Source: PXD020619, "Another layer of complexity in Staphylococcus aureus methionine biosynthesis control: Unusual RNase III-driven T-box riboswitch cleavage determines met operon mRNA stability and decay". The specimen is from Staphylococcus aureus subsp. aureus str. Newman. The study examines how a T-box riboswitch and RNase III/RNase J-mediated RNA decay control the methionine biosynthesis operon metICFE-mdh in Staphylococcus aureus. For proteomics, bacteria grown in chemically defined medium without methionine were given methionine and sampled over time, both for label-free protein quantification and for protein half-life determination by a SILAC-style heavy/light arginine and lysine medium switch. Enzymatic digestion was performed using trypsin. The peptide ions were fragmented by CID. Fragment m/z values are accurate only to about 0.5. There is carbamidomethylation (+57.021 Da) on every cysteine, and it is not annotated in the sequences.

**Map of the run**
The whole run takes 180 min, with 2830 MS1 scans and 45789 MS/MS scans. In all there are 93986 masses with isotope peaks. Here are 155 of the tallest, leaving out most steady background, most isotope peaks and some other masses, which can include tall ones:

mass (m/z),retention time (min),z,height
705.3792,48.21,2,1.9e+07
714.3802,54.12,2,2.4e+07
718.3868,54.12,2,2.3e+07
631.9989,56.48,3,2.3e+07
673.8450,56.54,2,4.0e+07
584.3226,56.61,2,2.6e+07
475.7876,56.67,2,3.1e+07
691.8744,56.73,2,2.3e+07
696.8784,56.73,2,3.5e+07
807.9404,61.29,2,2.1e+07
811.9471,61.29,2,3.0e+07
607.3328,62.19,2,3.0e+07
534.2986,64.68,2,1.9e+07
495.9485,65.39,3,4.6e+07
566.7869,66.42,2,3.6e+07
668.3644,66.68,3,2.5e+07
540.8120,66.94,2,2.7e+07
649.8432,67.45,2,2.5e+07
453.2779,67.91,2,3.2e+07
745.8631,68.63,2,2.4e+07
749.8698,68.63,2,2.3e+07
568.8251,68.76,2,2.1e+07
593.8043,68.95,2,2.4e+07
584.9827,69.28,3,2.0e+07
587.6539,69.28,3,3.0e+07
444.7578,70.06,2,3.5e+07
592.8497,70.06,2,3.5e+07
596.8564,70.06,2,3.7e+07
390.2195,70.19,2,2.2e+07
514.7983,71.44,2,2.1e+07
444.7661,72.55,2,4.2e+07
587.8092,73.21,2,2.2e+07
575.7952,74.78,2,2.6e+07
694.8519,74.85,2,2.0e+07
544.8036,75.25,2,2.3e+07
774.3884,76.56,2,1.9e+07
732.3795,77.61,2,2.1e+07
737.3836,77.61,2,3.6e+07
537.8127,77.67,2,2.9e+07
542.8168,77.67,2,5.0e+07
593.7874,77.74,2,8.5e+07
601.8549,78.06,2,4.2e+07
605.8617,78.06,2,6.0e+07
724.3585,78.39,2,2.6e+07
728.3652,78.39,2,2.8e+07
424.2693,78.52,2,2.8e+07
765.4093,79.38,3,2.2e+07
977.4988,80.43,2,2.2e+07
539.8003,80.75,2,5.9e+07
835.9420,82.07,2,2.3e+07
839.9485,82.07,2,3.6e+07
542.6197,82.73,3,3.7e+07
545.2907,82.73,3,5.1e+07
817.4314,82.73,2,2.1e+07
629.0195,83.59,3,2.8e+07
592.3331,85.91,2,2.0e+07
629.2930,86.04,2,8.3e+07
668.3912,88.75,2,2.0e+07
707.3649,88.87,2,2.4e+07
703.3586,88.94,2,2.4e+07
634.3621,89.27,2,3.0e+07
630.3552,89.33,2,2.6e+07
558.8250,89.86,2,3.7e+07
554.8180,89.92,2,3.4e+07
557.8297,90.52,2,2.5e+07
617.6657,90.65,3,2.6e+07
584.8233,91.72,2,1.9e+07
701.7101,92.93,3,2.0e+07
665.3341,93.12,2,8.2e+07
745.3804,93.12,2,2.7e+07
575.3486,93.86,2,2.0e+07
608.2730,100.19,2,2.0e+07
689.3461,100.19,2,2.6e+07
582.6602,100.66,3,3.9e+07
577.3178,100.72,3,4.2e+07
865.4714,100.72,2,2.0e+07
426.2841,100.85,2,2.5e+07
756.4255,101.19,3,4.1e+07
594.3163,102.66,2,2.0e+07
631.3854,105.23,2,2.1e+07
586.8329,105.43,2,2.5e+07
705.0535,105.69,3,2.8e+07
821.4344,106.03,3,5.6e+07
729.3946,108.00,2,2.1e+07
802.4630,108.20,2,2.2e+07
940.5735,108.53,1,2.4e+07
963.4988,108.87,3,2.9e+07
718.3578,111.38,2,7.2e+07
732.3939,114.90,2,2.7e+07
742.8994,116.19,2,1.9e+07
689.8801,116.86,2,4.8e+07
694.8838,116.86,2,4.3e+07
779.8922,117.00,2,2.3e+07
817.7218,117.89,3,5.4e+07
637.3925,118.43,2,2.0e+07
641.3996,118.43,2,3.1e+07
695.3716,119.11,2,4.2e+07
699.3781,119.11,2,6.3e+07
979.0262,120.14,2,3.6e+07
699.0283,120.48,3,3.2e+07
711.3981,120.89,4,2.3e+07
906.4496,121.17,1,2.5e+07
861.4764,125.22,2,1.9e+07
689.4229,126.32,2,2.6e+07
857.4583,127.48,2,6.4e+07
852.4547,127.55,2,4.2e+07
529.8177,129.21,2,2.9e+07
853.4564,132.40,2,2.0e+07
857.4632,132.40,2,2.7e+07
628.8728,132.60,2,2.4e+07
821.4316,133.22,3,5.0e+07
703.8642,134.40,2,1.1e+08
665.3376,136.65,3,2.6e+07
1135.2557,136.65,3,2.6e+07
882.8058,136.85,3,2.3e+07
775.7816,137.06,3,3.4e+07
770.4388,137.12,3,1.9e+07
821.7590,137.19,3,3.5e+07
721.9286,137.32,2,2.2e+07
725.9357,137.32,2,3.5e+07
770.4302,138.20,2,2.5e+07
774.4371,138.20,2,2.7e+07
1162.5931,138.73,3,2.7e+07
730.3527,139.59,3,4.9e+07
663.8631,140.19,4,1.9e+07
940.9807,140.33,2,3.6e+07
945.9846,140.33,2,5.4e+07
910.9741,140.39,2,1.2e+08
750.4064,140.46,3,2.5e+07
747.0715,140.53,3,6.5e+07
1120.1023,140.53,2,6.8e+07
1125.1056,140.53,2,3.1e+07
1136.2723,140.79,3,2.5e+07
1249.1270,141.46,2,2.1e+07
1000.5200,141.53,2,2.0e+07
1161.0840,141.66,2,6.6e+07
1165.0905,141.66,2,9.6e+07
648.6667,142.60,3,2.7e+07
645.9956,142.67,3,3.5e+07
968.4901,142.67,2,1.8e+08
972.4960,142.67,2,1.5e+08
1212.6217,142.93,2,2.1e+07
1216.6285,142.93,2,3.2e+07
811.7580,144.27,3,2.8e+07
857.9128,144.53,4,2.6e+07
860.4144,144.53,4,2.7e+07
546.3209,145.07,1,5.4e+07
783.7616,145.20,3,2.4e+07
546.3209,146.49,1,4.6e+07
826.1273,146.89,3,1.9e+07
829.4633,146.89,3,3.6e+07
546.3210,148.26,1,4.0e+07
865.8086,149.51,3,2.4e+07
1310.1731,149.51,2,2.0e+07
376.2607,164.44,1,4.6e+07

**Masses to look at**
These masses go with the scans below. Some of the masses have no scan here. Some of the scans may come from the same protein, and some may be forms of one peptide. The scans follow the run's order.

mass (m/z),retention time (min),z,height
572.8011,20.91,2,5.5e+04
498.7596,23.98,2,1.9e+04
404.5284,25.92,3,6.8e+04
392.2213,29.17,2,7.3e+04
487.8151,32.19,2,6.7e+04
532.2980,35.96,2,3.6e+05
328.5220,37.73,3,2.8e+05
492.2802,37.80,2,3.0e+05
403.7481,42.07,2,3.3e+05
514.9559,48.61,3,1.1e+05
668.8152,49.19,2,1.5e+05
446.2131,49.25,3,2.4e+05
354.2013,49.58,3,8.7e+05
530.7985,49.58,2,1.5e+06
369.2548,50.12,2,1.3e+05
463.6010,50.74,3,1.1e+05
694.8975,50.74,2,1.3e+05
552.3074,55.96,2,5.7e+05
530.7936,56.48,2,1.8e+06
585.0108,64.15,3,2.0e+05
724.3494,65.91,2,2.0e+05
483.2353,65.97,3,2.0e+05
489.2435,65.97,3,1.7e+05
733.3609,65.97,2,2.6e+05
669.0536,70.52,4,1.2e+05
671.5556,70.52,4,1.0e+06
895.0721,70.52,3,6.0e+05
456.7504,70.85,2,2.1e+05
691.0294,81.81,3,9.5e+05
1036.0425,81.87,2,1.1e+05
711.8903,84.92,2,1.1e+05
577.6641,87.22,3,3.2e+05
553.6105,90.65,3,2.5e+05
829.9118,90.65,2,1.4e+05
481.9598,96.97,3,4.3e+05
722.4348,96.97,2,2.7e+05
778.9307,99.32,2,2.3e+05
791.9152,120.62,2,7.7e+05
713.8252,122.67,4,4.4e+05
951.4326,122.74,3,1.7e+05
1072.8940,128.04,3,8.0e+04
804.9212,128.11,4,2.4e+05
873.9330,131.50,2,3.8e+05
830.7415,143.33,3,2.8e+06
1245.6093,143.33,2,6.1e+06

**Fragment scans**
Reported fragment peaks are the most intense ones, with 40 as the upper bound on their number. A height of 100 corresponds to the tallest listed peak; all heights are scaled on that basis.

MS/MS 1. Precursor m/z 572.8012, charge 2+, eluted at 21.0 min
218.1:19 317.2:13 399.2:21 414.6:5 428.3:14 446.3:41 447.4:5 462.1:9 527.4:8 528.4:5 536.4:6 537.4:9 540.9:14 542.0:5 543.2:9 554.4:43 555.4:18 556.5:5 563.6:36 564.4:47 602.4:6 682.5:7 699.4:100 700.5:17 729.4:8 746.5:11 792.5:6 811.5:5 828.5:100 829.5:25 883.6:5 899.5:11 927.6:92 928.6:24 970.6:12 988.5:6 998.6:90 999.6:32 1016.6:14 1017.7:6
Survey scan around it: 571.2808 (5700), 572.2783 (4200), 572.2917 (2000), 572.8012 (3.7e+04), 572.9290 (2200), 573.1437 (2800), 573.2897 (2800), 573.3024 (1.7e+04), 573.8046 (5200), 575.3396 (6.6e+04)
Proposed peptide: RIEQGDEVAK [0.99]
Protein: RNA polymerase sigma factor SigA (sigA, P0A0I8)
What each peak is: 218.1 (y2); 317.2 (y3); 399.2 (b3); 428.3 (y4-H2O); 446.3 (y4); 447.4 (y4 M+1); 527.4 (b4); 543.2 (y5-H2O); 563.6 (p-H2O 2+); 682.5 (b6-NH3); 699.4 (b6); 700.5 (b6 M+1); 729.4 (y7-NH3); 746.5 (y7); 811.5 (b7-NH3); 828.5 (b7); 829.5 (b7 M+1); 899.5 (a8); 927.6 (b8); 928.6 (b8 M+1); 970.6 (y9-H2O or a9); 988.5 (y9); 998.6 (b9); 999.6 (b9 M+1)

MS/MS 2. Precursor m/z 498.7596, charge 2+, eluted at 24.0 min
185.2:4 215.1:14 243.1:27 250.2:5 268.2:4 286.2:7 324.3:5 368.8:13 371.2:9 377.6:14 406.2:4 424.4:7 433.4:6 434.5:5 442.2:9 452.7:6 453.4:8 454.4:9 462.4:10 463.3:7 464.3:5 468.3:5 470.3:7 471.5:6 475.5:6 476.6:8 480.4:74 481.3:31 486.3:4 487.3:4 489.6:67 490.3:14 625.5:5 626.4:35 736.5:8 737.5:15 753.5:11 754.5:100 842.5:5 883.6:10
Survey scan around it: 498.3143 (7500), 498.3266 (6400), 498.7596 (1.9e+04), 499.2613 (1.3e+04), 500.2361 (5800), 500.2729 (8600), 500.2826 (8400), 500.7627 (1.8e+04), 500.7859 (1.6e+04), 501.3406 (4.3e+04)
Proposed peptide: IEQGDEVAK(+8.01) [0.99]
Protein: RNA polymerase sigma factor SigA (sigA, P0A0I8)
What each peak is: 215.1 (a2); 243.1 (b2); 368.8 (y7-H2O 2+); 371.2 (b3); 377.6 (y7 2+); 442.2 (y8 2+); 454.4 (y4); 489.6 (p-H2O 2+); 626.4 (y6); 736.5 (y7-H2O); 737.5 (y7-NH3); 753.5 (b7-H2O); 754.5 (y7); 842.5 (b8); 883.6 (y8)

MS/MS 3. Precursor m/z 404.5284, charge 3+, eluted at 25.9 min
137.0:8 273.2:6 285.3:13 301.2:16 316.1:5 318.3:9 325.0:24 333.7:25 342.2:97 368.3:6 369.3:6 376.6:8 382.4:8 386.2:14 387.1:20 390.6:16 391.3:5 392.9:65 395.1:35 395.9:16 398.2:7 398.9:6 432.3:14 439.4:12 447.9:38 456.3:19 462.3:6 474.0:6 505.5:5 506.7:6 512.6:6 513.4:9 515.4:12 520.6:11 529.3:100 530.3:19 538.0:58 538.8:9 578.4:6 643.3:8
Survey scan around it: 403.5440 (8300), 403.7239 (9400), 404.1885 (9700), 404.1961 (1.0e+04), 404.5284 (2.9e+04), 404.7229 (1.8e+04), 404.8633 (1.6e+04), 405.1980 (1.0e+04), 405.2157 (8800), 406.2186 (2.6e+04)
Proposed peptide: HYLDNHNYK(+8.01) [0.99]
Protein: Probable quinol oxidase subunit 1 (qoxB, Q99V37)
What each peak is: 273.2 (a2); 285.3 (y4 2+); 301.2 (b2); 318.3 (y2); 342.2 (y5 2+); 386.2 (a3); 390.6 (b6 2+ or y6-H2O 2+); 432.3 (y3); 447.9 (b7 2+); 456.3 (y7 2+); 529.3 (b8 2+ or b4); 538.0 (y8 2+); 643.3 (b5)

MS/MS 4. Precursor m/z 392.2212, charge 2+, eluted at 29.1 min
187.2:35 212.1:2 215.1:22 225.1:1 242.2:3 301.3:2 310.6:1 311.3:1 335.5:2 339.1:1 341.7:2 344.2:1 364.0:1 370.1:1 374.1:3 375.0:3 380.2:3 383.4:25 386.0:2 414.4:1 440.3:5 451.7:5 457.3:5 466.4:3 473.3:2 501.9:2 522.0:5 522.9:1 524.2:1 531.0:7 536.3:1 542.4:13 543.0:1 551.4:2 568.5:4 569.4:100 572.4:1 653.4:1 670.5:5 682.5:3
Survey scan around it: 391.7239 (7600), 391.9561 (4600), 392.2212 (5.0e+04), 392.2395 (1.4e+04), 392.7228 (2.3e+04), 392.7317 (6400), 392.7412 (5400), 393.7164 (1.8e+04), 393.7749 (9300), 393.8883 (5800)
Proposed peptide: TLEEVGK(+8.01) [0.99]
Protein: RNA polymerase sigma factor SigA (sigA, P0A0I8)
What each peak is: 187.2 (a2); 215.1 (b2); 383.4 (p-H2O 2+); 440.3 (y4); 473.3 (b4); 551.4 (y5-H2O); 569.4 (y5); 682.5 (y6)

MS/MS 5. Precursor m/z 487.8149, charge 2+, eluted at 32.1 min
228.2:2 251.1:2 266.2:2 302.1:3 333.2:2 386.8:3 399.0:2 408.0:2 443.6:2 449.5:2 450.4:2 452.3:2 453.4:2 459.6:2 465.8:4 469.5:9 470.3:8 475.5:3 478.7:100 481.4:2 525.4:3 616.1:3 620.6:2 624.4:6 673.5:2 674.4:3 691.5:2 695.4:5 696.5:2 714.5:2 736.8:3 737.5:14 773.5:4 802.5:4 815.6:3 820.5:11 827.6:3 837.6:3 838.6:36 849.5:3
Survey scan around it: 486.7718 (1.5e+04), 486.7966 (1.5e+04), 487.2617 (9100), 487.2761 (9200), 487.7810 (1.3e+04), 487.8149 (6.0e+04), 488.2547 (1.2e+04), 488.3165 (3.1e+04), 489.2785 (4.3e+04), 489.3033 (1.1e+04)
Proposed peptide: K(+8.01)TLVQIEK(+8.01) [0.99]
Protein: Uncharacterized protein (NWMN_1739, A0A0H3KDJ8)
What each peak is: 266.2 (y2-H2O); 450.4 (b4); 478.7 (p-H2O 2+); 525.4 (y4); 624.4 (y5); 673.5 (b6-H2O); 674.4 (b6-NH3); 691.5 (b6); 737.5 (y6); 802.5 (b7-H2O); 820.5 (b7); 838.6 (y7)

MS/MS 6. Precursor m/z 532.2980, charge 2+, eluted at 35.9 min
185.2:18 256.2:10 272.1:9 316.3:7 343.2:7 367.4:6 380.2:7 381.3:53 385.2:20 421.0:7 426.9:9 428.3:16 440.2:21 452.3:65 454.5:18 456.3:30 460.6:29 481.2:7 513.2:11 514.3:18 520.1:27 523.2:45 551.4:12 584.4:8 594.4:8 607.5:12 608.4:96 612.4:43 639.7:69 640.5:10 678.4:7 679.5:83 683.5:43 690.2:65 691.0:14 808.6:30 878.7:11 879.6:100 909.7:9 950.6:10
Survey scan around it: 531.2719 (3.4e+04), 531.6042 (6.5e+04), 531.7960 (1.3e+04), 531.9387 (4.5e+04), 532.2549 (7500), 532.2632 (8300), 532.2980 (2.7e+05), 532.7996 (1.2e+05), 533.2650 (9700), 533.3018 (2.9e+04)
Proposed peptide: LAAEAGVAPEK(+8.01) [0.99]
Protein: Ribonuclease J 2 (rnj2, Q99UJ7)
What each peak is: 185.2 (b2); 256.2 (b3); 367.4 (b4-H2O); 381.3 (y3); 385.2 (b4); 452.3 (y4); 456.3 (b5); 513.2 (b6); 523.2 (p-H2O 2+); 551.4 (y5); 584.4 (a7); 594.4 (b7-H2O); 608.4 (y6); 612.4 (b7); 679.5 (y7); 683.5 (b8); 808.6 (y8); 879.6 (y9); 909.7 (b10); 950.6 (y10)

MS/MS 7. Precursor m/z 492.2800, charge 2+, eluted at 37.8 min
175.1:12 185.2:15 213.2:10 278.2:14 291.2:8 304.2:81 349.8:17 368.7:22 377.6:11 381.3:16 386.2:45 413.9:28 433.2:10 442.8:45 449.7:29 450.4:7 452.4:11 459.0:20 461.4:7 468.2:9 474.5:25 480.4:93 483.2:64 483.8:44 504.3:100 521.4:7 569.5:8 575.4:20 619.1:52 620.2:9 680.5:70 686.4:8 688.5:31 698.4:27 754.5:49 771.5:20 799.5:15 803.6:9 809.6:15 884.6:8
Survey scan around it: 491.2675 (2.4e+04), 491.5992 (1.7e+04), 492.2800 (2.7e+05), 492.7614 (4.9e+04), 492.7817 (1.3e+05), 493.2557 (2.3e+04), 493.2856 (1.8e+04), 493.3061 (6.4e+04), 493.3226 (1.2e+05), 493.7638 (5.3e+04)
Proposed peptide: VFGVTR(+10.01)ER(+10.01) [0.95]
Protein: RNA polymerase sigma factor SigA (sigA, P0A0I8)
What each peak is: 185.2 (y1); 291.2 (y4 2+); 304.2 (b3); 442.8 (y7 2+); 480.4 (y3); 483.2 (p-H2O 2+); 504.3 (b5); 680.5 (y5); 771.5 (a7); 799.5 (b7); 884.6 (y7)

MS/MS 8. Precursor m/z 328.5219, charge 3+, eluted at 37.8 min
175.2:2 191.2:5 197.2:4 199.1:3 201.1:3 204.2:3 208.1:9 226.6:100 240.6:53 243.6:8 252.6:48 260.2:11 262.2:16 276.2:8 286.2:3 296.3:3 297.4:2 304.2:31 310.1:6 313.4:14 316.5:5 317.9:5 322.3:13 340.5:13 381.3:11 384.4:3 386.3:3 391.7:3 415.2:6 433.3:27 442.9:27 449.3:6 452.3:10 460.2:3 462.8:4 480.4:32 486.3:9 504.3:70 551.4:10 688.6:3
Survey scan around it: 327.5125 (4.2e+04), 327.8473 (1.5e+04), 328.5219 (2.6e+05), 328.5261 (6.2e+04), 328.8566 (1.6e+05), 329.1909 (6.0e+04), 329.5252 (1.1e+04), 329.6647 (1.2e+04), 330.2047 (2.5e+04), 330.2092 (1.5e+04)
Proposed peptide: unknown

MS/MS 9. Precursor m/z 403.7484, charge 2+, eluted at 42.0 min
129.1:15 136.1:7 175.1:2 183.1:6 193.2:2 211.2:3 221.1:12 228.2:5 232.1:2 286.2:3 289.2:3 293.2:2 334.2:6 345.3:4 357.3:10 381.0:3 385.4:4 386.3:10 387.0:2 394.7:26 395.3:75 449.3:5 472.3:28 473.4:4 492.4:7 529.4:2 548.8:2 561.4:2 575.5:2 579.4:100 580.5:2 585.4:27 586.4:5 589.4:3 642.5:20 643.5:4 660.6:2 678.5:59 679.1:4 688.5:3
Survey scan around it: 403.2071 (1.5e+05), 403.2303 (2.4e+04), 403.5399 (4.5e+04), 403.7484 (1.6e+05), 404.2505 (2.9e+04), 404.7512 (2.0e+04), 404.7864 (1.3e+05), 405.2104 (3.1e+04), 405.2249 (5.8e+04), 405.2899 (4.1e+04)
Proposed peptide: KVSFLGR [0.99]
Protein: Ribonuclease J 2 (rnj2, Q99UJ7)
What each peak is: 175.1 (y1); 211.2 (b2-NH3); 228.2 (b2); 232.1 (y2); 345.3 (y3); 394.7 (p-H2O 2+); 492.4 (y4); 561.4 (y5-H2O); 575.5 (b5); 579.4 (y5); 580.5 (y5 M+1); 678.5 (y6)

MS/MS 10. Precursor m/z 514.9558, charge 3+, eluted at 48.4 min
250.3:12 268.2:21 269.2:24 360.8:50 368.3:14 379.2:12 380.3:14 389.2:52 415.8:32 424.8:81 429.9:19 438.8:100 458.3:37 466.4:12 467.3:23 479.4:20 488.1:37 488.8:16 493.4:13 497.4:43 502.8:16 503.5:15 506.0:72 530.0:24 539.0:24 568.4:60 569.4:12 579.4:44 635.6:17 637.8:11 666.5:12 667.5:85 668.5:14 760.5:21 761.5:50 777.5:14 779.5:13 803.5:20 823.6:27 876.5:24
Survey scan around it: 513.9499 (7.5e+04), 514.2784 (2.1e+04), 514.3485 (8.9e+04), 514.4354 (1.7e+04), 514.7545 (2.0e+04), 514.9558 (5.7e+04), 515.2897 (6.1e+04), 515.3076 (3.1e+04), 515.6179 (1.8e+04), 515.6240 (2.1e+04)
Proposed peptide: R(+10.01)PGHFDGVVTVVNK(+8.01) [0.99]
Protein: Pantothenate synthetase (panC, A6QK85)
What each peak is: 269.2 (y2); 360.8 (b6 2+); 368.3 (y3); 380.3 (b7-H2O 2+); 389.2 (b7 2+); 429.9 (b8-H2O 2+); 438.8 (b8 2+); 458.3 (b4); 467.3 (y4); 479.4 (b9-H2O 2+); 488.1 (b9 2+); 530.0 (b10-H2O 2+); 539.0 (b10 2+); 568.4 (y5); 569.4 (y5 M+1); 579.4 (b11-H2O 2+); 637.8 (b12 2+); 667.5 (y6); 668.5 (y6 M+1); 777.5 (b7); 823.6 (y8); 876.5 (b8)

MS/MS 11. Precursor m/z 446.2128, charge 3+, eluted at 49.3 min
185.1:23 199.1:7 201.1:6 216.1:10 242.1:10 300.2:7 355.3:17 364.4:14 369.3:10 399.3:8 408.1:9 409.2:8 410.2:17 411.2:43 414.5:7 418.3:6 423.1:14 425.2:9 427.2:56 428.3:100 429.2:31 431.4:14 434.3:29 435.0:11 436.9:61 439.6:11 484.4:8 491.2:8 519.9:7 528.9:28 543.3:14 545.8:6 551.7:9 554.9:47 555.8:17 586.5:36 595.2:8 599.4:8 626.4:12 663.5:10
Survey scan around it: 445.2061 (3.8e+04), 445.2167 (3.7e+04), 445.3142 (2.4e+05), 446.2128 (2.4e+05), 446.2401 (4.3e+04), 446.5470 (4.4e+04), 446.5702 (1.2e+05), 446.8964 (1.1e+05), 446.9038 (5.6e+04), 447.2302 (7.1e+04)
Proposed peptide: MR(+10.01)EAETYFNR(+10.01) [0.90]
Protein: Uncharacterized protein (NWMN_1739, A0A0H3KDJ8)
What each peak is: 185.1 (y1); 399.3 (a3); 410.2 (b3-NH3); 427.2 (b3); 428.3 (y3-H2O); 429.2 (y3-H2O M+1); 519.9 (b8 2+)

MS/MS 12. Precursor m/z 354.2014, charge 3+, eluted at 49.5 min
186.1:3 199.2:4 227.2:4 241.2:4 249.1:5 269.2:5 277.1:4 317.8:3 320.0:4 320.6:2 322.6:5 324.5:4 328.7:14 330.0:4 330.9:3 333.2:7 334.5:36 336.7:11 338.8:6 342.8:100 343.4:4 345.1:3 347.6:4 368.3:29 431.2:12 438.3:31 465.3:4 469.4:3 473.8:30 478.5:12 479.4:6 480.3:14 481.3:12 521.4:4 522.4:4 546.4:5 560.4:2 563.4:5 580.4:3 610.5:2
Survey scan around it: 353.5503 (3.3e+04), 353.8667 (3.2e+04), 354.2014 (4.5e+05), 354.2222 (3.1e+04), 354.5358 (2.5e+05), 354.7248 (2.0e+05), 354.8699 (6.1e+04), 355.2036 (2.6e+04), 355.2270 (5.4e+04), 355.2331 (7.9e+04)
Proposed peptide: NAK(+8.01)EELVHI [0.99]
Protein: Uncharacterized protein (NWMN_1739, A0A0H3KDJ8)
What each peak is: 186.1 (b2); 269.2 (y2); 368.3 (y3); 438.3 (y7 2+); 473.8 (y8 2+); 580.4 (b5); 610.5 (y5)

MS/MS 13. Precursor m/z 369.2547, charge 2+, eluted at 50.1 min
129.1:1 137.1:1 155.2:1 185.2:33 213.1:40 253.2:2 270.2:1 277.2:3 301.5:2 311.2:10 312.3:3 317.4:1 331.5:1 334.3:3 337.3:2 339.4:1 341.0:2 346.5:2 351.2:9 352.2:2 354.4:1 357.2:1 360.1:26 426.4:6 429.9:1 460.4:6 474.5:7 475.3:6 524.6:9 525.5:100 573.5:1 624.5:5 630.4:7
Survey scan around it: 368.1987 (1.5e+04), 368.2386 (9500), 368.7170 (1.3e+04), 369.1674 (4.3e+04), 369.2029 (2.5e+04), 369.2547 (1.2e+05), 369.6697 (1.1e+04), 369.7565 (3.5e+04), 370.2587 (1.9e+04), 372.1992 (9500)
Proposed peptide: LVVSIAK(+8.01) [0.99]
Protein: RNA polymerase sigma factor SigA (sigA, P0A0I8)
What each peak is: 155.2 (y1); 185.2 (a2); 213.1 (b2); 312.3 (b3); 360.1 (p-H2O 2+); 426.4 (y4); 525.5 (y5); 624.5 (y6)

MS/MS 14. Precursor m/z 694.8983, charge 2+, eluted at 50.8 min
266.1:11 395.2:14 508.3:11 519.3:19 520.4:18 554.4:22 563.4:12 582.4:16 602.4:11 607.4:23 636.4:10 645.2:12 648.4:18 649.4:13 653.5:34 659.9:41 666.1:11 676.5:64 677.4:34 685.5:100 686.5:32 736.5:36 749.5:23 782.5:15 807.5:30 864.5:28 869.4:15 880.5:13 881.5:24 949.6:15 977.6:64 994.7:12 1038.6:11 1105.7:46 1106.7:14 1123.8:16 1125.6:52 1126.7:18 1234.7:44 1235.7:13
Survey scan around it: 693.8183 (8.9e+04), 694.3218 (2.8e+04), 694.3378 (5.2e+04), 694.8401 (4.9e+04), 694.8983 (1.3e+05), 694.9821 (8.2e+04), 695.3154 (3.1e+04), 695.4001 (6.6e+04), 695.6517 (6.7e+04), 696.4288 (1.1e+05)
Proposed peptide: VR(+10.01)EIVEAGLQEK(+8.01) [0.99]
Protein: Ribonuclease J 2 (rnj2, Q99UJ7)
What each peak is: 266.1 (b2 or y2-H2O); 395.2 (b3); 508.3 (b4); 582.4 (y5); 607.4 (b5); 636.4 (y11-H2O 2+ or y6-NH3); 653.5 (y6); 685.5 (p-H2O 2+); 736.5 (b6); 782.5 (y7); 807.5 (b7); 864.5 (b8); 881.5 (y8); 949.6 (a9); 977.6 (b9); 994.7 (y9); 1105.7 (b10); 1106.7 (b10 M+1); 1123.8 (y10); 1234.7 (b11); 1235.7 (b11 M+1)

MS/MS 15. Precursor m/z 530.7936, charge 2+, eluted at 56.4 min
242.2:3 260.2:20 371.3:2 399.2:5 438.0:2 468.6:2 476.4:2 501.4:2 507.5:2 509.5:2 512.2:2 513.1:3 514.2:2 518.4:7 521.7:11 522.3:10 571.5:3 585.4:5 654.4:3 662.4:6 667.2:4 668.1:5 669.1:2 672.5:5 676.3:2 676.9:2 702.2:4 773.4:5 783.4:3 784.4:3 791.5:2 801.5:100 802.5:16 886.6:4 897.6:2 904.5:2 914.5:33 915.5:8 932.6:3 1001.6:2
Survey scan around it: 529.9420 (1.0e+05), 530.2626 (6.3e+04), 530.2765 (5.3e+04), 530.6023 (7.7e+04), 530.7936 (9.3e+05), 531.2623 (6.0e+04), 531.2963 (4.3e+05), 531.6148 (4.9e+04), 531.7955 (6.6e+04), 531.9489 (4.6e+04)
Proposed peptide: RIEWSEIK [0.99]
Protein: Ribonuclease J 2 (rnj2, Q99UJ7)
What each peak is: 260.2 (y2); 399.2 (b3); 476.4 (y4); 521.7 (p-H2O 2+); 585.4 (b4); 654.4 (b5-H2O); 662.4 (y5); 672.5 (b5); 783.4 (b6-H2O); 784.4 (b6-NH3); 801.5 (b6); 802.5 (b6 M+1); 897.6 (b7-NH3); 914.5 (b7); 915.5 (b7 M+1)

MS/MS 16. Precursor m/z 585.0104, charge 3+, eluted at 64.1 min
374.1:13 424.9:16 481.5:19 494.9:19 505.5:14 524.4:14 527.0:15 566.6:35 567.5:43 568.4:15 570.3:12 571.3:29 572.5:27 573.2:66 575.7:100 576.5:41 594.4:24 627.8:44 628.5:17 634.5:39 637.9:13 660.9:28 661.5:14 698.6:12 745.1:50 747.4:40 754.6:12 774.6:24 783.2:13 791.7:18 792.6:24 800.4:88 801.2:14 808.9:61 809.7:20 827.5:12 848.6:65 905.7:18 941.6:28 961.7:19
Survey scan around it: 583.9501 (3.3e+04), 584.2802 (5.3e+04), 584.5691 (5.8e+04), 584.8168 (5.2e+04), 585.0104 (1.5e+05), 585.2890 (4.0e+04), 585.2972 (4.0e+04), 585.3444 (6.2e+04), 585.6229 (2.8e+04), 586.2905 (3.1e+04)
Proposed peptide: K(+8.01)QTIDPTLTLEDVK(+8.01)K(+8.01) [0.99]
Protein: RNA polymerase sigma factor SigA (sigA, P0A0I8)
What each peak is: 424.9 (y7 2+); 481.5 (y8 2+); 494.9 (b9-H2O 2+); 505.5 (y4); 576.5 (b5-H2O); 594.4 (b5); 634.5 (y5); 637.9 (y11 2+); 745.1 (y13 2+); 747.4 (y6); 792.6 (b7); 800.4 (b14 2+); 808.9 (y14 2+); 848.6 (y7); 905.7 (b8); 961.7 (y8)

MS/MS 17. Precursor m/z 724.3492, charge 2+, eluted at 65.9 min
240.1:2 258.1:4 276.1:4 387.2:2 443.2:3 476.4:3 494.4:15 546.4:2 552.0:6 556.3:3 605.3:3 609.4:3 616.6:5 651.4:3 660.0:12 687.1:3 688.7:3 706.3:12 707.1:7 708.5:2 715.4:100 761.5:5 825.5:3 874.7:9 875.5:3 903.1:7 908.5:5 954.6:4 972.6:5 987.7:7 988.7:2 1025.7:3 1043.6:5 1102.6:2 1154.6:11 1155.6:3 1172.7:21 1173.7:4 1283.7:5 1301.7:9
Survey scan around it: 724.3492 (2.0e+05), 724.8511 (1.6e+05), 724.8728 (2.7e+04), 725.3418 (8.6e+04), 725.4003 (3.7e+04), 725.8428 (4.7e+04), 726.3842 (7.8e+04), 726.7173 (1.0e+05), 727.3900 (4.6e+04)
Proposed peptide: ESEDLLREAEEK [0.99]
Protein: Ribonuclease J 2 (rnj2, Q99UJ7)
What each peak is: 443.2 (b4-H2O); 476.4 (y4); 494.4 (y8 2+); 546.4 (a5); 552.0 (y9 2+); 556.3 (b5-H2O); 605.3 (y5); 616.6 (y10 2+); 660.0 (y11 2+); 715.4 (p-H2O 2+); 761.5 (y6); 825.5 (b7-H2O); 874.7 (y7); 875.5 (y7 M+1); 954.6 (b8-H2O); 972.6 (b8); 987.7 (y8); 988.7 (y8 M+1); 1025.7 (b9-H2O); 1043.6 (b9); 1102.6 (y9); 1154.6 (b10-H2O); 1172.7 (b10); 1173.7 (b10 M+1); 1283.7 (b11-H2O); 1301.7 (b11)

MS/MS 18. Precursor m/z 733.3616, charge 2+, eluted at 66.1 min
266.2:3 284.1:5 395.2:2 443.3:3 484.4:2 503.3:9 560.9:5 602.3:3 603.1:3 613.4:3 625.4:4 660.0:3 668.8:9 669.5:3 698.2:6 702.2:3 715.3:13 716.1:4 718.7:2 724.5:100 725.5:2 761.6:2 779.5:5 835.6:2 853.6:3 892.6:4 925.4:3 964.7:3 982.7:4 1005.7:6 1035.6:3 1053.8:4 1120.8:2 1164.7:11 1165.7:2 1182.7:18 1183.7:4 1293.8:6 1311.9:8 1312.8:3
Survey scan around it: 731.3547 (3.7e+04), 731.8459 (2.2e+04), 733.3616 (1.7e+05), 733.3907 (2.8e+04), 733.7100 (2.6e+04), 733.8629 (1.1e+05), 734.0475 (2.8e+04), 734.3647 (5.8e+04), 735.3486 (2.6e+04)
Compared with scan 17, this peptide measures about 18.02 Da heavier. Shifted by that mass, divided by the ion's charge: that scan's y6 to 779.5, y7 to 892.6, y8 to 1005.7, y8 2+ to 503.3, y9 to 1120.8.
Proposed peptide: ESEDLLR(+10.01)EAEEK(+8.01) [0.99]
Protein: Ribonuclease J 2 (rnj2, Q99UJ7)
What each peak is: 443.3 (b4-H2O); 484.4 (y4); 503.3 (y8 2+); 560.9 (y9 2+); 613.4 (y5); 660.0 (y11-H2O 2+); 668.8 (y11 2+); 669.5 (b6-H2O); 724.5 (p-H2O 2+); 761.6 (y6-H2O); 779.5 (y6); 835.6 (b7-H2O); 853.6 (b7); 892.6 (y7); 964.7 (b8-H2O); 982.7 (b8); 1005.7 (y8); 1035.6 (b9-H2O); 1053.8 (b9); 1120.8 (y9); 1164.7 (b10-H2O); 1182.7 (b10); 1183.7 (b10 M+1); 1293.8 (b11-H2O); 1311.9 (b11); 1312.8 (b11 M+1)

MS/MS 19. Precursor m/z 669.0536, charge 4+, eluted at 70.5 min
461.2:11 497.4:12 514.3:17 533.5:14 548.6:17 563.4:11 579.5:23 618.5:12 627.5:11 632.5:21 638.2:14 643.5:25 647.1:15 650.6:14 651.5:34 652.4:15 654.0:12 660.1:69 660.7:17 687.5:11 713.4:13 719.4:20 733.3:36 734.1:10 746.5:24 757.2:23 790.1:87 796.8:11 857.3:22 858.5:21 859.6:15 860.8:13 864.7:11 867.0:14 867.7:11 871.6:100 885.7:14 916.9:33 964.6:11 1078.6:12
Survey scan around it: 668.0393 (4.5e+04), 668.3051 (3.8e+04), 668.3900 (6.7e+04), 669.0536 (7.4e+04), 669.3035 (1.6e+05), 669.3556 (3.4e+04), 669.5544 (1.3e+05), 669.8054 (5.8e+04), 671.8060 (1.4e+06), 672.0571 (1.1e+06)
Proposed peptide: NHCAYPNHAPTSDIYWNNIETR [0.90]
Protein: Uncharacterized protein (NWMN_1739, A0A0H3KDJ8)
What each peak is: 533.5 (b9 2+); 632.5 (y5 or b11 2+); 733.3 (b13 2+); 746.5 (y6); 790.1 (b14 2+); 857.3 (b7); 871.6 (b15 2+); 964.6 (b16 2+); 1078.6 (b18 2+ or y8-NH3)

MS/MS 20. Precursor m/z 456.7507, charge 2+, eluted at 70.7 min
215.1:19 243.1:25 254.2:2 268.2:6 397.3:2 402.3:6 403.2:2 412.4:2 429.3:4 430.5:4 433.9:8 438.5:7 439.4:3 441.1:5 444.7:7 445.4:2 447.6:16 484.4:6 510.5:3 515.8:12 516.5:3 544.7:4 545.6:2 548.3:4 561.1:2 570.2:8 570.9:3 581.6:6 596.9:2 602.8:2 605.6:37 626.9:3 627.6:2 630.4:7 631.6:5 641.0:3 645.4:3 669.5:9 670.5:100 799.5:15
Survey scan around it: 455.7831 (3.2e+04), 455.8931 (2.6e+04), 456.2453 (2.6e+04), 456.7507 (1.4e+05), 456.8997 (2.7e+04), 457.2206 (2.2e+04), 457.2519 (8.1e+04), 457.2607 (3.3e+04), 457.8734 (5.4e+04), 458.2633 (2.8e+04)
Proposed peptide: IEWSEIK(+8.01) [0.99]
Protein: Ribonuclease J 2 (rnj2, Q99UJ7)
What each peak is: 215.1 (a2); 243.1 (b2); 268.2 (y2); 397.3 (y3); 429.3 (b3); 447.6 (p-H2O 2+); 484.4 (y4); 516.5 (b4); 645.4 (b5); 670.5 (y5); 799.5 (y6)

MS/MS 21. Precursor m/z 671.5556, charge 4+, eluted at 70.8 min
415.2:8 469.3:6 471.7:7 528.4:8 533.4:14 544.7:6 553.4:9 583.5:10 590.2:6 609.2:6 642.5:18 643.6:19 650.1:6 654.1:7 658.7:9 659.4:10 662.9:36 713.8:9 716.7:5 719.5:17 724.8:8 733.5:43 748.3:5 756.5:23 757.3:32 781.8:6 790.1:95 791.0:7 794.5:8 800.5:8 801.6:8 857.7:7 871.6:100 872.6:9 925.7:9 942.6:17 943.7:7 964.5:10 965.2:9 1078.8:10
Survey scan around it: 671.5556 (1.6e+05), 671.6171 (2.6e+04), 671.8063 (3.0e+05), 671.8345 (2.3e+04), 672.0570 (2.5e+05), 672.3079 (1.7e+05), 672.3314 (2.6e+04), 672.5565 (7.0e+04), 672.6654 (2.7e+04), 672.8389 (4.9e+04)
Against scan 19, this peptide measures about 10.01 Da heavier. The peaks in common include scan 19's b9 2+, b13 2+, b14 2+, b15 2+ and b16 2+. Moved by the same mass: that scan's y6 to 756.5.
Proposed peptide: NHCAYPNHAPTSDIYWNNIETR(+10.01) [0.90]
Protein: Uncharacterized protein (NWMN_1739, A0A0H3KDJ8)
What each peak is: 415.2 (y3); 528.4 (y4); 533.4 (b9 2+); 553.4 (y8 2+); 642.5 (y5); 643.6 (b16 3+); 719.5 (b18 3+); 733.5 (b13 2+); 756.5 (y6); 757.3 (b19 3+); 790.1 (b14 2+); 871.6 (b15 2+); 942.6 (y7); 943.7 (y7 M+1); 964.5 (b16 2+); 1078.8 (b18 2+)

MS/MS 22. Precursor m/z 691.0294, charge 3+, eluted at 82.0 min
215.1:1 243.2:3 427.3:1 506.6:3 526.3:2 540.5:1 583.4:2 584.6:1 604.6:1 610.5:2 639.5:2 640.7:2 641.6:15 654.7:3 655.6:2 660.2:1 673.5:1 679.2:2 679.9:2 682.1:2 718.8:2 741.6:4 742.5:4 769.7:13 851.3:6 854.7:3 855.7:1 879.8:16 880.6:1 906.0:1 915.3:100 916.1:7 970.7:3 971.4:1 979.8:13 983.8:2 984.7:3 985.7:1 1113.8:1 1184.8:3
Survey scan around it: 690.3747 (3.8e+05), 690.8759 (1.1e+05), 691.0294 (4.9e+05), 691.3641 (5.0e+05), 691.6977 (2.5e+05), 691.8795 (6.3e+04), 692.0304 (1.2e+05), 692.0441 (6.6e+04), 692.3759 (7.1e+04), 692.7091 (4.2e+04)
Proposed peptide: IEAGYTQDTMAQTIGLSK(+8.01)K(+8.01) [0.90]
Protein: Uncharacterized protein (NWMN_1739, A0A0H3KDJ8)
What each peak is: 243.2 (b2); 718.8 (y13 2+); 769.7 (y14 2+); 851.3 (y15 2+); 879.8 (y16 2+); 915.3 (y17 2+); 970.7 (y18-H2O 2+); 979.8 (y18 2+)

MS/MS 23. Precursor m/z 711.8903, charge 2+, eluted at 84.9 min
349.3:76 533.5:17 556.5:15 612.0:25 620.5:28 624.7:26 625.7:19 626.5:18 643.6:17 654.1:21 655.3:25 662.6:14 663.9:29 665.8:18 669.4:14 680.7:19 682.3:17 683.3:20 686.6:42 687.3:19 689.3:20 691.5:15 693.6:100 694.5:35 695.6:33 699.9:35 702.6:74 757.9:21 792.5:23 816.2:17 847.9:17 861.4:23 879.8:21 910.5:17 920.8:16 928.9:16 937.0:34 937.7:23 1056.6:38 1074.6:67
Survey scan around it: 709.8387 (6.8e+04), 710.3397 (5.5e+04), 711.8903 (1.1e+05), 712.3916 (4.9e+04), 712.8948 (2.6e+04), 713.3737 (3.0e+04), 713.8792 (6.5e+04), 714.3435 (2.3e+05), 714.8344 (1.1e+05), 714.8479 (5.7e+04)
Proposed peptide: TLEWTTASAIPPK(+8.01) [0.75] or something else [0.25]
Protein: Probable quinol oxidase subunit 1 (qoxB, Q99V37), if the peptide is right
What each peak is: 349.3 (y3); 533.5 (y5); 620.5 (y6); 691.5 (y7); 702.6 (p-H2O 2+); 792.5 (y8); 1056.6 (b10-H2O); 1074.6 (b10)

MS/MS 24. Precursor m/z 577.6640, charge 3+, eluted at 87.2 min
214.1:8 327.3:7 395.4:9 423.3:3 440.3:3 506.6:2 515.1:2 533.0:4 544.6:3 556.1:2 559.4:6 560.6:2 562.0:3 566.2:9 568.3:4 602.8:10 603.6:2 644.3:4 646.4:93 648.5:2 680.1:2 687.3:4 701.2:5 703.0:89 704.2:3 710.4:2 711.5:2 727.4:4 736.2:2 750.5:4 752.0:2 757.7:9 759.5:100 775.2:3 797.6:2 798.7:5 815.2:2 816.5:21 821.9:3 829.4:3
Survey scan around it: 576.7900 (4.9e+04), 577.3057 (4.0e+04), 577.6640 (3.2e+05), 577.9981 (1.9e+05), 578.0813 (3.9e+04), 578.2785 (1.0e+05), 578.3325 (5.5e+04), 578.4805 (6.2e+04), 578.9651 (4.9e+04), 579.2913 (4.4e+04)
Proposed peptide: VNLLSAQEEIELAK(+8.01)R(+10.01) [0.90]
Protein: RNA polymerase sigma factor SigA (sigA, P0A0I8)
What each peak is: 214.1 (b2); 327.3 (b3); 423.3 (b4-NH3); 440.3 (b4); 602.8 (y10 2+); 646.4 (y11 2+); 703.0 (y12 2+); 759.5 (y13 2+); 816.5 (y14 2+)

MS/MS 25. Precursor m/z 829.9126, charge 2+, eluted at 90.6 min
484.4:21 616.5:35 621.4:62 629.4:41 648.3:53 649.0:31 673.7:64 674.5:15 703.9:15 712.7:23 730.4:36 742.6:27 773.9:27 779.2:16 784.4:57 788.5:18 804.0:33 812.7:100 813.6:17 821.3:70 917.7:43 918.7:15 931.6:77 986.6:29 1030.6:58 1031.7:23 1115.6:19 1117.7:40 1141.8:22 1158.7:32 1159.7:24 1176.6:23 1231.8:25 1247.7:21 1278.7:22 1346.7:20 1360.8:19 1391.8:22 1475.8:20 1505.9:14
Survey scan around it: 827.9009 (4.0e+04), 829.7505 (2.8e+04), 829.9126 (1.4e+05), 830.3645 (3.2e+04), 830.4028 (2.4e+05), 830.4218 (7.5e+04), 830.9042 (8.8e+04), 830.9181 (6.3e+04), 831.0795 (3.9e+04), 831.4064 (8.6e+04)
Proposed peptide: SFEHQIEDEYLLK(+8.01) [0.99]
Protein: Deoxynucleoside kinase (NWMN_0519, A0A0H3KB53)
What each peak is: 484.4 (b4-NH3); 629.4 (b5); 648.3 (y10 2+); 673.7 (y5); 674.5 (y5 M+1); 742.6 (b6); 788.5 (y6); 821.3 (p-H2O 2+); 917.7 (y7); 918.7 (y7 M+1); 986.6 (b8); 1030.6 (y8); 1031.7 (y8 M+1); 1115.6 (b9); 1158.7 (y9); 1159.7 (y9 M+1); 1278.7 (b10); 1391.8 (b11)

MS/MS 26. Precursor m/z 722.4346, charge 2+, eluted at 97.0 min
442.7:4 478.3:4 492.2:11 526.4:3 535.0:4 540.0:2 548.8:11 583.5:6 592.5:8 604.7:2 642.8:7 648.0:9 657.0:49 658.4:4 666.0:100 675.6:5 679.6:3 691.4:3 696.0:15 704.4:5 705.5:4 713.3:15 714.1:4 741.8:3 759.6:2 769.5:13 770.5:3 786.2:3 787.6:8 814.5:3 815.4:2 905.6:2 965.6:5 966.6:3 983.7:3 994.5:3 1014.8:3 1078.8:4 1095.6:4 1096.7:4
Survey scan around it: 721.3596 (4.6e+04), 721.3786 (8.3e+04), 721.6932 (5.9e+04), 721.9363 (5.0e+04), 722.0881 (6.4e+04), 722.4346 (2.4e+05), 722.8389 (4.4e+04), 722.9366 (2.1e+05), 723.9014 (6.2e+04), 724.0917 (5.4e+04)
Proposed peptide: R(+10.01)R(+10.01)PMIIPVISEI [0.99]
Protein: Ribonuclease J 2 (rnj2, Q99UJ7)
What each peak is: 492.2 (b8 2+); 548.8 (b9 2+); 592.5 (b10 2+); 648.0 (b11-H2O 2+); 657.0 (b11 2+ or y6); 713.3 (p-H2O 2+); 769.5 (b6-H2O); 787.6 (b6); 965.6 (b8-H2O); 983.7 (b8); 1078.8 (b9-H2O); 1096.7 (b9)

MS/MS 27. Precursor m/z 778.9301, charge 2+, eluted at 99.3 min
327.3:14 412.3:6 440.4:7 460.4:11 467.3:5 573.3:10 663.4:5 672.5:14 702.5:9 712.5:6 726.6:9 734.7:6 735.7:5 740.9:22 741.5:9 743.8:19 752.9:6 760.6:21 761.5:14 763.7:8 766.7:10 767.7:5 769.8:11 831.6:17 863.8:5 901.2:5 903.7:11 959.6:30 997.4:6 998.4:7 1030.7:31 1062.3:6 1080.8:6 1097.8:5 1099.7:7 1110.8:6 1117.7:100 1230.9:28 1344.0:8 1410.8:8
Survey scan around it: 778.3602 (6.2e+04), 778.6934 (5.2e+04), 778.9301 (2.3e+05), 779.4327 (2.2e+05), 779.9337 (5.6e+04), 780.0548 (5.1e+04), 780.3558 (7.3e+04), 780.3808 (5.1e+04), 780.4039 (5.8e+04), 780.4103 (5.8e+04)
Compared with scan 24, the neutral mass is about 174.12 Da lighter. Shared peaks include scan 24's b3 and b4. Shifted by that mass, divided by the ion's charge: scan 24's y13 2+ to 672.5 (y12 2+ here).
Proposed peptide: VNLLSAQEEIELAK [0.99]
Protein: RNA polymerase sigma factor SigA (sigA, P0A0I8)
What each peak is: 327.3 (b3); 412.3 (a4); 440.4 (b4); 460.4 (y4); 573.3 (y5); 672.5 (y12 2+); 702.5 (y6); 726.6 (b7); 769.8 (p-H2O 2+); 831.6 (y7); 959.6 (y8); 1030.7 (y9); 1080.8 (b10-NH3); 1097.8 (b10); 1099.7 (y10-H2O); 1117.7 (y10); 1230.9 (y11); 1344.0 (y12); 1410.8 (b13)

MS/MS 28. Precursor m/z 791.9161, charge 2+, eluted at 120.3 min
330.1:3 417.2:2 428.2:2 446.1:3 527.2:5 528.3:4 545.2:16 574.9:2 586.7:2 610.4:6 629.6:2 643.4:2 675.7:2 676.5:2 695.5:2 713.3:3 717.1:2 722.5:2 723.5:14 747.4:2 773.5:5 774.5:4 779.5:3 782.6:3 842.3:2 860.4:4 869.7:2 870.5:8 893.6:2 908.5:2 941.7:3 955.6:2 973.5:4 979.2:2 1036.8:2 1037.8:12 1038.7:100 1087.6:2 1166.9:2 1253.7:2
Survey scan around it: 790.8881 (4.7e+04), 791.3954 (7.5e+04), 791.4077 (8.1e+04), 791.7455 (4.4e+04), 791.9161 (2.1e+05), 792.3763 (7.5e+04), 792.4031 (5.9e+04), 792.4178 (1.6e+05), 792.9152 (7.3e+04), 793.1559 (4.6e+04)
Proposed peptide: VDDSQPAFINDILK(+8.01) [0.99]
Protein: Uncharacterized protein (NWMN_1341, A0A0H3KCR3)
What each peak is: 330.1 (b3); 417.2 (b4); 527.2 (b5-H2O); 545.2 (b5); 574.9 (y10-H2O 2+); 610.4 (y5); 713.3 (b7); 723.5 (y6); 842.3 (b8-H2O); 860.4 (b8); 870.5 (y7); 941.7 (y8); 973.5 (b9); 1038.7 (y9); 1087.6 (b10)

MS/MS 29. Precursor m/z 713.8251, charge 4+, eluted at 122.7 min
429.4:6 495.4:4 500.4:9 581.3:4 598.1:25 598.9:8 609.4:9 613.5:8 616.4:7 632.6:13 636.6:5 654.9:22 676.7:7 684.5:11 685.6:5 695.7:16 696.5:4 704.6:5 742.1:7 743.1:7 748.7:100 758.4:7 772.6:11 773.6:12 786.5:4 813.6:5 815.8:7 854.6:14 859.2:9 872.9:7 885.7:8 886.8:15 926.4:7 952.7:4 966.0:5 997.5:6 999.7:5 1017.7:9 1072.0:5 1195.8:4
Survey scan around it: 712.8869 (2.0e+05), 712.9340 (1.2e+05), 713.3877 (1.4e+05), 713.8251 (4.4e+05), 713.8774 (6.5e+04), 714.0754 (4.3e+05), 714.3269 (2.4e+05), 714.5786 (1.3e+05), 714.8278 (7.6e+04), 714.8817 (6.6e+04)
Proposed peptide: YNFAITPDWNDYDTFVDMK(+8.01)EHGR(+10.01) [0.90]
Protein: Probable quinol oxidase subunit 1 (qoxB, Q99V37)
What each peak is: 495.4 (y8 2+); 581.3 (a5); 609.4 (b5); 748.7 (y18 3+); 786.5 (y19 3+); 815.8 (y13 2+); 859.2 (b14 2+ or y21 3+); 872.9 (y14 2+); 966.0 (y15 2+); 1072.0 (y17 2+)

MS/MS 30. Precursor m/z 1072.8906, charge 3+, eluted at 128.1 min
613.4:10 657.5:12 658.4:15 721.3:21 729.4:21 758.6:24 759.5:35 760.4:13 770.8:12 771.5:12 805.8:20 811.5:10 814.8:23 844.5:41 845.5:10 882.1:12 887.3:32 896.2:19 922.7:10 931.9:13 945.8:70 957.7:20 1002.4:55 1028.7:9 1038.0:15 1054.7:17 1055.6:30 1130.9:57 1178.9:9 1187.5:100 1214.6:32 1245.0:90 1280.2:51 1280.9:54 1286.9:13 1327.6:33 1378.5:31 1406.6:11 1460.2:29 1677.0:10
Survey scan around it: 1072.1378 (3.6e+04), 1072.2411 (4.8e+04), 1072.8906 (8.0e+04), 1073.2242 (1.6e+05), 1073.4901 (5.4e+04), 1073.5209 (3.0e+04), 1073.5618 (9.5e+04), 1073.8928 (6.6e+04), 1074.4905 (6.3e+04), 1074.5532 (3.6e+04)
Proposed peptide: GIFLTHGHEHAIGAVSYVLEQLDAPVYGSK(+8.01) [0.90]
Protein: Ribonuclease J 2 (rnj2, Q99UJ7)
What each peak is: 657.5 (b12 2+); 658.4 (y6); 721.3 (b14 2+); 729.4 (y7); 770.8 (b15 2+); 814.8 (b16 2+); 844.5 (y8); 896.2 (b17 2+ or y25 3+); 945.8 (b18 2+); 957.7 (y9); 1002.4 (b19 2+); 1130.9 (b21 2+); 1187.5 (b22 2+); 1214.6 (y11); 1245.0 (b23 2+); 1280.2 (b24 2+); 1327.6 (y12); 1378.5 (b26 2+); 1460.2 (b27 2+); 1677.0 (y15)

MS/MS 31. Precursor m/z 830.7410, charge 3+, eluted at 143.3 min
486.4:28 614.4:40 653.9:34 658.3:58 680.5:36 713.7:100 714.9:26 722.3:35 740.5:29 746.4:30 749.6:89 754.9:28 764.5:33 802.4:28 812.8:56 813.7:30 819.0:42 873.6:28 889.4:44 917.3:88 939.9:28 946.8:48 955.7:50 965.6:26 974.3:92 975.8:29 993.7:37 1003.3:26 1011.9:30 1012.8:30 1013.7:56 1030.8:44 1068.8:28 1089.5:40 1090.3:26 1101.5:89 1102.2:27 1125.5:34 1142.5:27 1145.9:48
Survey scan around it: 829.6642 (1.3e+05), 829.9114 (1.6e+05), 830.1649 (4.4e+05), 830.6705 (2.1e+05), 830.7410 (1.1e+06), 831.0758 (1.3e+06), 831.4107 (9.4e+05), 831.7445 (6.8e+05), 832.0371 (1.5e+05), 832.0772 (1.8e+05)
Proposed peptide: DSEVLNSTFGCDPLEIVQTISR(+10.01) [0.90]
Protein: Uncharacterized protein (NWMN_1739, A0A0H3KDJ8)
What each peak is: 486.4 (y4); 614.4 (y5); 658.3 (b6); 713.7 (y6); 740.5 (y13-H2O 2+); 749.6 (y13 2+); 873.6 (y15 2+); 889.4 (b16 2+); 917.3 (y16 2+); 955.7 (y8); 974.3 (y17 2+); 993.7 (b9); 1003.3 (b18 2+); 1030.8 (y18 2+); 1068.8 (y9)

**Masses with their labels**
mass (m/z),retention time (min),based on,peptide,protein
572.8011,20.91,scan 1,RIEQGDEVAK,sigA
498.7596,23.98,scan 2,IEQGDEVAK(+8.01),sigA
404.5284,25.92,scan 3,HYLDNHNYK(+8.01),qoxB
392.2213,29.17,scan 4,TLEEVGK(+8.01),sigA
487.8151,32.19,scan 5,K(+8.01)TLVQIEK(+8.01),Uncharacterized protein (A0A0H3KDJ8)
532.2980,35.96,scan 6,LAAEAGVAPEK(+8.01),rnj2
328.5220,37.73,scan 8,unassigned,-
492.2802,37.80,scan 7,VFGVTR(+10.01)ER(+10.01),sigA
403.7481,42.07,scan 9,KVSFLGR,rnj2
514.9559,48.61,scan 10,R(+10.01)PGHFDGVVTVVNK(+8.01),panC
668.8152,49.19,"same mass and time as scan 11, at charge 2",MR(+10.01)EAETYFNR(+10.01),Uncharacterized protein (A0A0H3KDJ8)
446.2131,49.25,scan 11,MR(+10.01)EAETYFNR(+10.01),Uncharacterized protein (A0A0H3KDJ8)
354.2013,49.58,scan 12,NAK(+8.01)EELVHI,Uncharacterized protein (A0A0H3KDJ8)
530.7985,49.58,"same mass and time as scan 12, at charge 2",NAK(+8.01)EELVHI,Uncharacterized protein (A0A0H3KDJ8)
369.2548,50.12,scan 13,LVVSIAK(+8.01),sigA
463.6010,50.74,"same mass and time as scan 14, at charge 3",VR(+10.01)EIVEAGLQEK(+8.01),rnj2
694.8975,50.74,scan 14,VR(+10.01)EIVEAGLQEK(+8.01),rnj2
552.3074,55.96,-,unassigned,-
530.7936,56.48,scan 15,RIEWSEIK,rnj2
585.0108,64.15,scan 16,K(+8.01)QTIDPTLTLEDVK(+8.01)K(+8.01),sigA
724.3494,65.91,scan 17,ESEDLLREAEEK,rnj2
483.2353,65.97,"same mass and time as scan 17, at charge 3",ESEDLLREAEEK,rnj2
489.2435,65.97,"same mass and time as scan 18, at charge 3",ESEDLLR(+10.01)EAEEK(+8.01),rnj2
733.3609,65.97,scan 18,ESEDLLR(+10.01)EAEEK(+8.01),rnj2
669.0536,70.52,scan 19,NHCAYPNHAPTSDIYWNNIETR,Uncharacterized protein (A0A0H3KDJ8)
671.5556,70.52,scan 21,NHCAYPNHAPTSDIYWNNIETR(+10.01),Uncharacterized protein (A0A0H3KDJ8)
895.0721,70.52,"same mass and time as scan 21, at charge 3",NHCAYPNHAPTSDIYWNNIETR(+10.01),Uncharacterized protein (A0A0H3KDJ8)
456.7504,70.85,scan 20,IEWSEIK(+8.01),rnj2
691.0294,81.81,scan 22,IEAGYTQDTMAQTIGLSK(+8.01)K(+8.01),Uncharacterized protein (A0A0H3KDJ8)
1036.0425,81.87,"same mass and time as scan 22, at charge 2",IEAGYTQDTMAQTIGLSK(+8.01)K(+8.01),Uncharacterized protein (A0A0H3KDJ8)
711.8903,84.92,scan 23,TLEWTTASAIPPK(+8.01) (uncertain),"qoxB, if the peptide is right"
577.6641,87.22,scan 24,VNLLSAQEEIELAK(+8.01)R(+10.01),sigA
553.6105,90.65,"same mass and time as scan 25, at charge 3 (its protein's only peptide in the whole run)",SFEHQIEDEYLLK(+8.01),Deoxynucleoside kinase (A0A0H3KB53) (rests on one peptide)
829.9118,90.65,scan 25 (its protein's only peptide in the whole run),SFEHQIEDEYLLK(+8.01),Deoxynucleoside kinase (A0A0H3KB53) (rests on one peptide)
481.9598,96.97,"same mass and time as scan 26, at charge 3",R(+10.01)R(+10.01)PMIIPVISEI,rnj2
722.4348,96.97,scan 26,R(+10.01)R(+10.01)PMIIPVISEI,rnj2
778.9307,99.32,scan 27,VNLLSAQEEIELAK,sigA
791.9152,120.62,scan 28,VDDSQPAFINDILK(+8.01),Uncharacterized protein (A0A0H3KCR3)
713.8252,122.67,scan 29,YNFAITPDWNDYDTFVDMK(+8.01)EHGR(+10.01),qoxB
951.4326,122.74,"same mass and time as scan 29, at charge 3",YNFAITPDWNDYDTFVDMK(+8.01)EHGR(+10.01),qoxB
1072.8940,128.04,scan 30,GIFLTHGHEHAIGAVSYVLEQLDAPVYGSK(+8.01),rnj2
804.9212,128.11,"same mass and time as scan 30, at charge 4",GIFLTHGHEHAIGAVSYVLEQLDAPVYGSK(+8.01),rnj2
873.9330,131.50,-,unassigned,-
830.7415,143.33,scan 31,DSEVLNSTFGCDPLEIVQTISR(+10.01),Uncharacterized protein (A0A0H3KDJ8)
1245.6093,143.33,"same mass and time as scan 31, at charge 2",DSEVLNSTFGCDPLEIVQTISR(+10.01),Uncharacterized protein (A0A0H3KDJ8)

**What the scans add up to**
- Scans 1, 2, 4, 7, 13, 16, 24 and 27: 8 peptides of RNA polymerase sigma factor SigA (sigA, P0A0I8). These scans cover residues 10-24, 109-132, 142-148 and 328-342 of its 368 residues.
- Scans 3 and 29: 2 peptides of Probable quinol oxidase subunit 1 (qoxB, Q99V37). These scans cover residues 547-578 of its 662 residues. Scan 23 may belong here too.
- Scans 5, 11, 12, 19, 21, 22 and 31: 6 peptides of Uncharacterized protein (NWMN_1739, A0A0H3KDJ8). These scans cover residues 19-44, 63-106 and 136-154 of its 154 residues.
- Scans 6, 9, 14, 15, 17, 18, 20, 26 and 30: 8 peptides of Ribonuclease J 2 (rnj2, Q99UJ7). These scans cover residues 71-100, 254-260, 404-414, 498-529 and 546-557 of its 557 residues.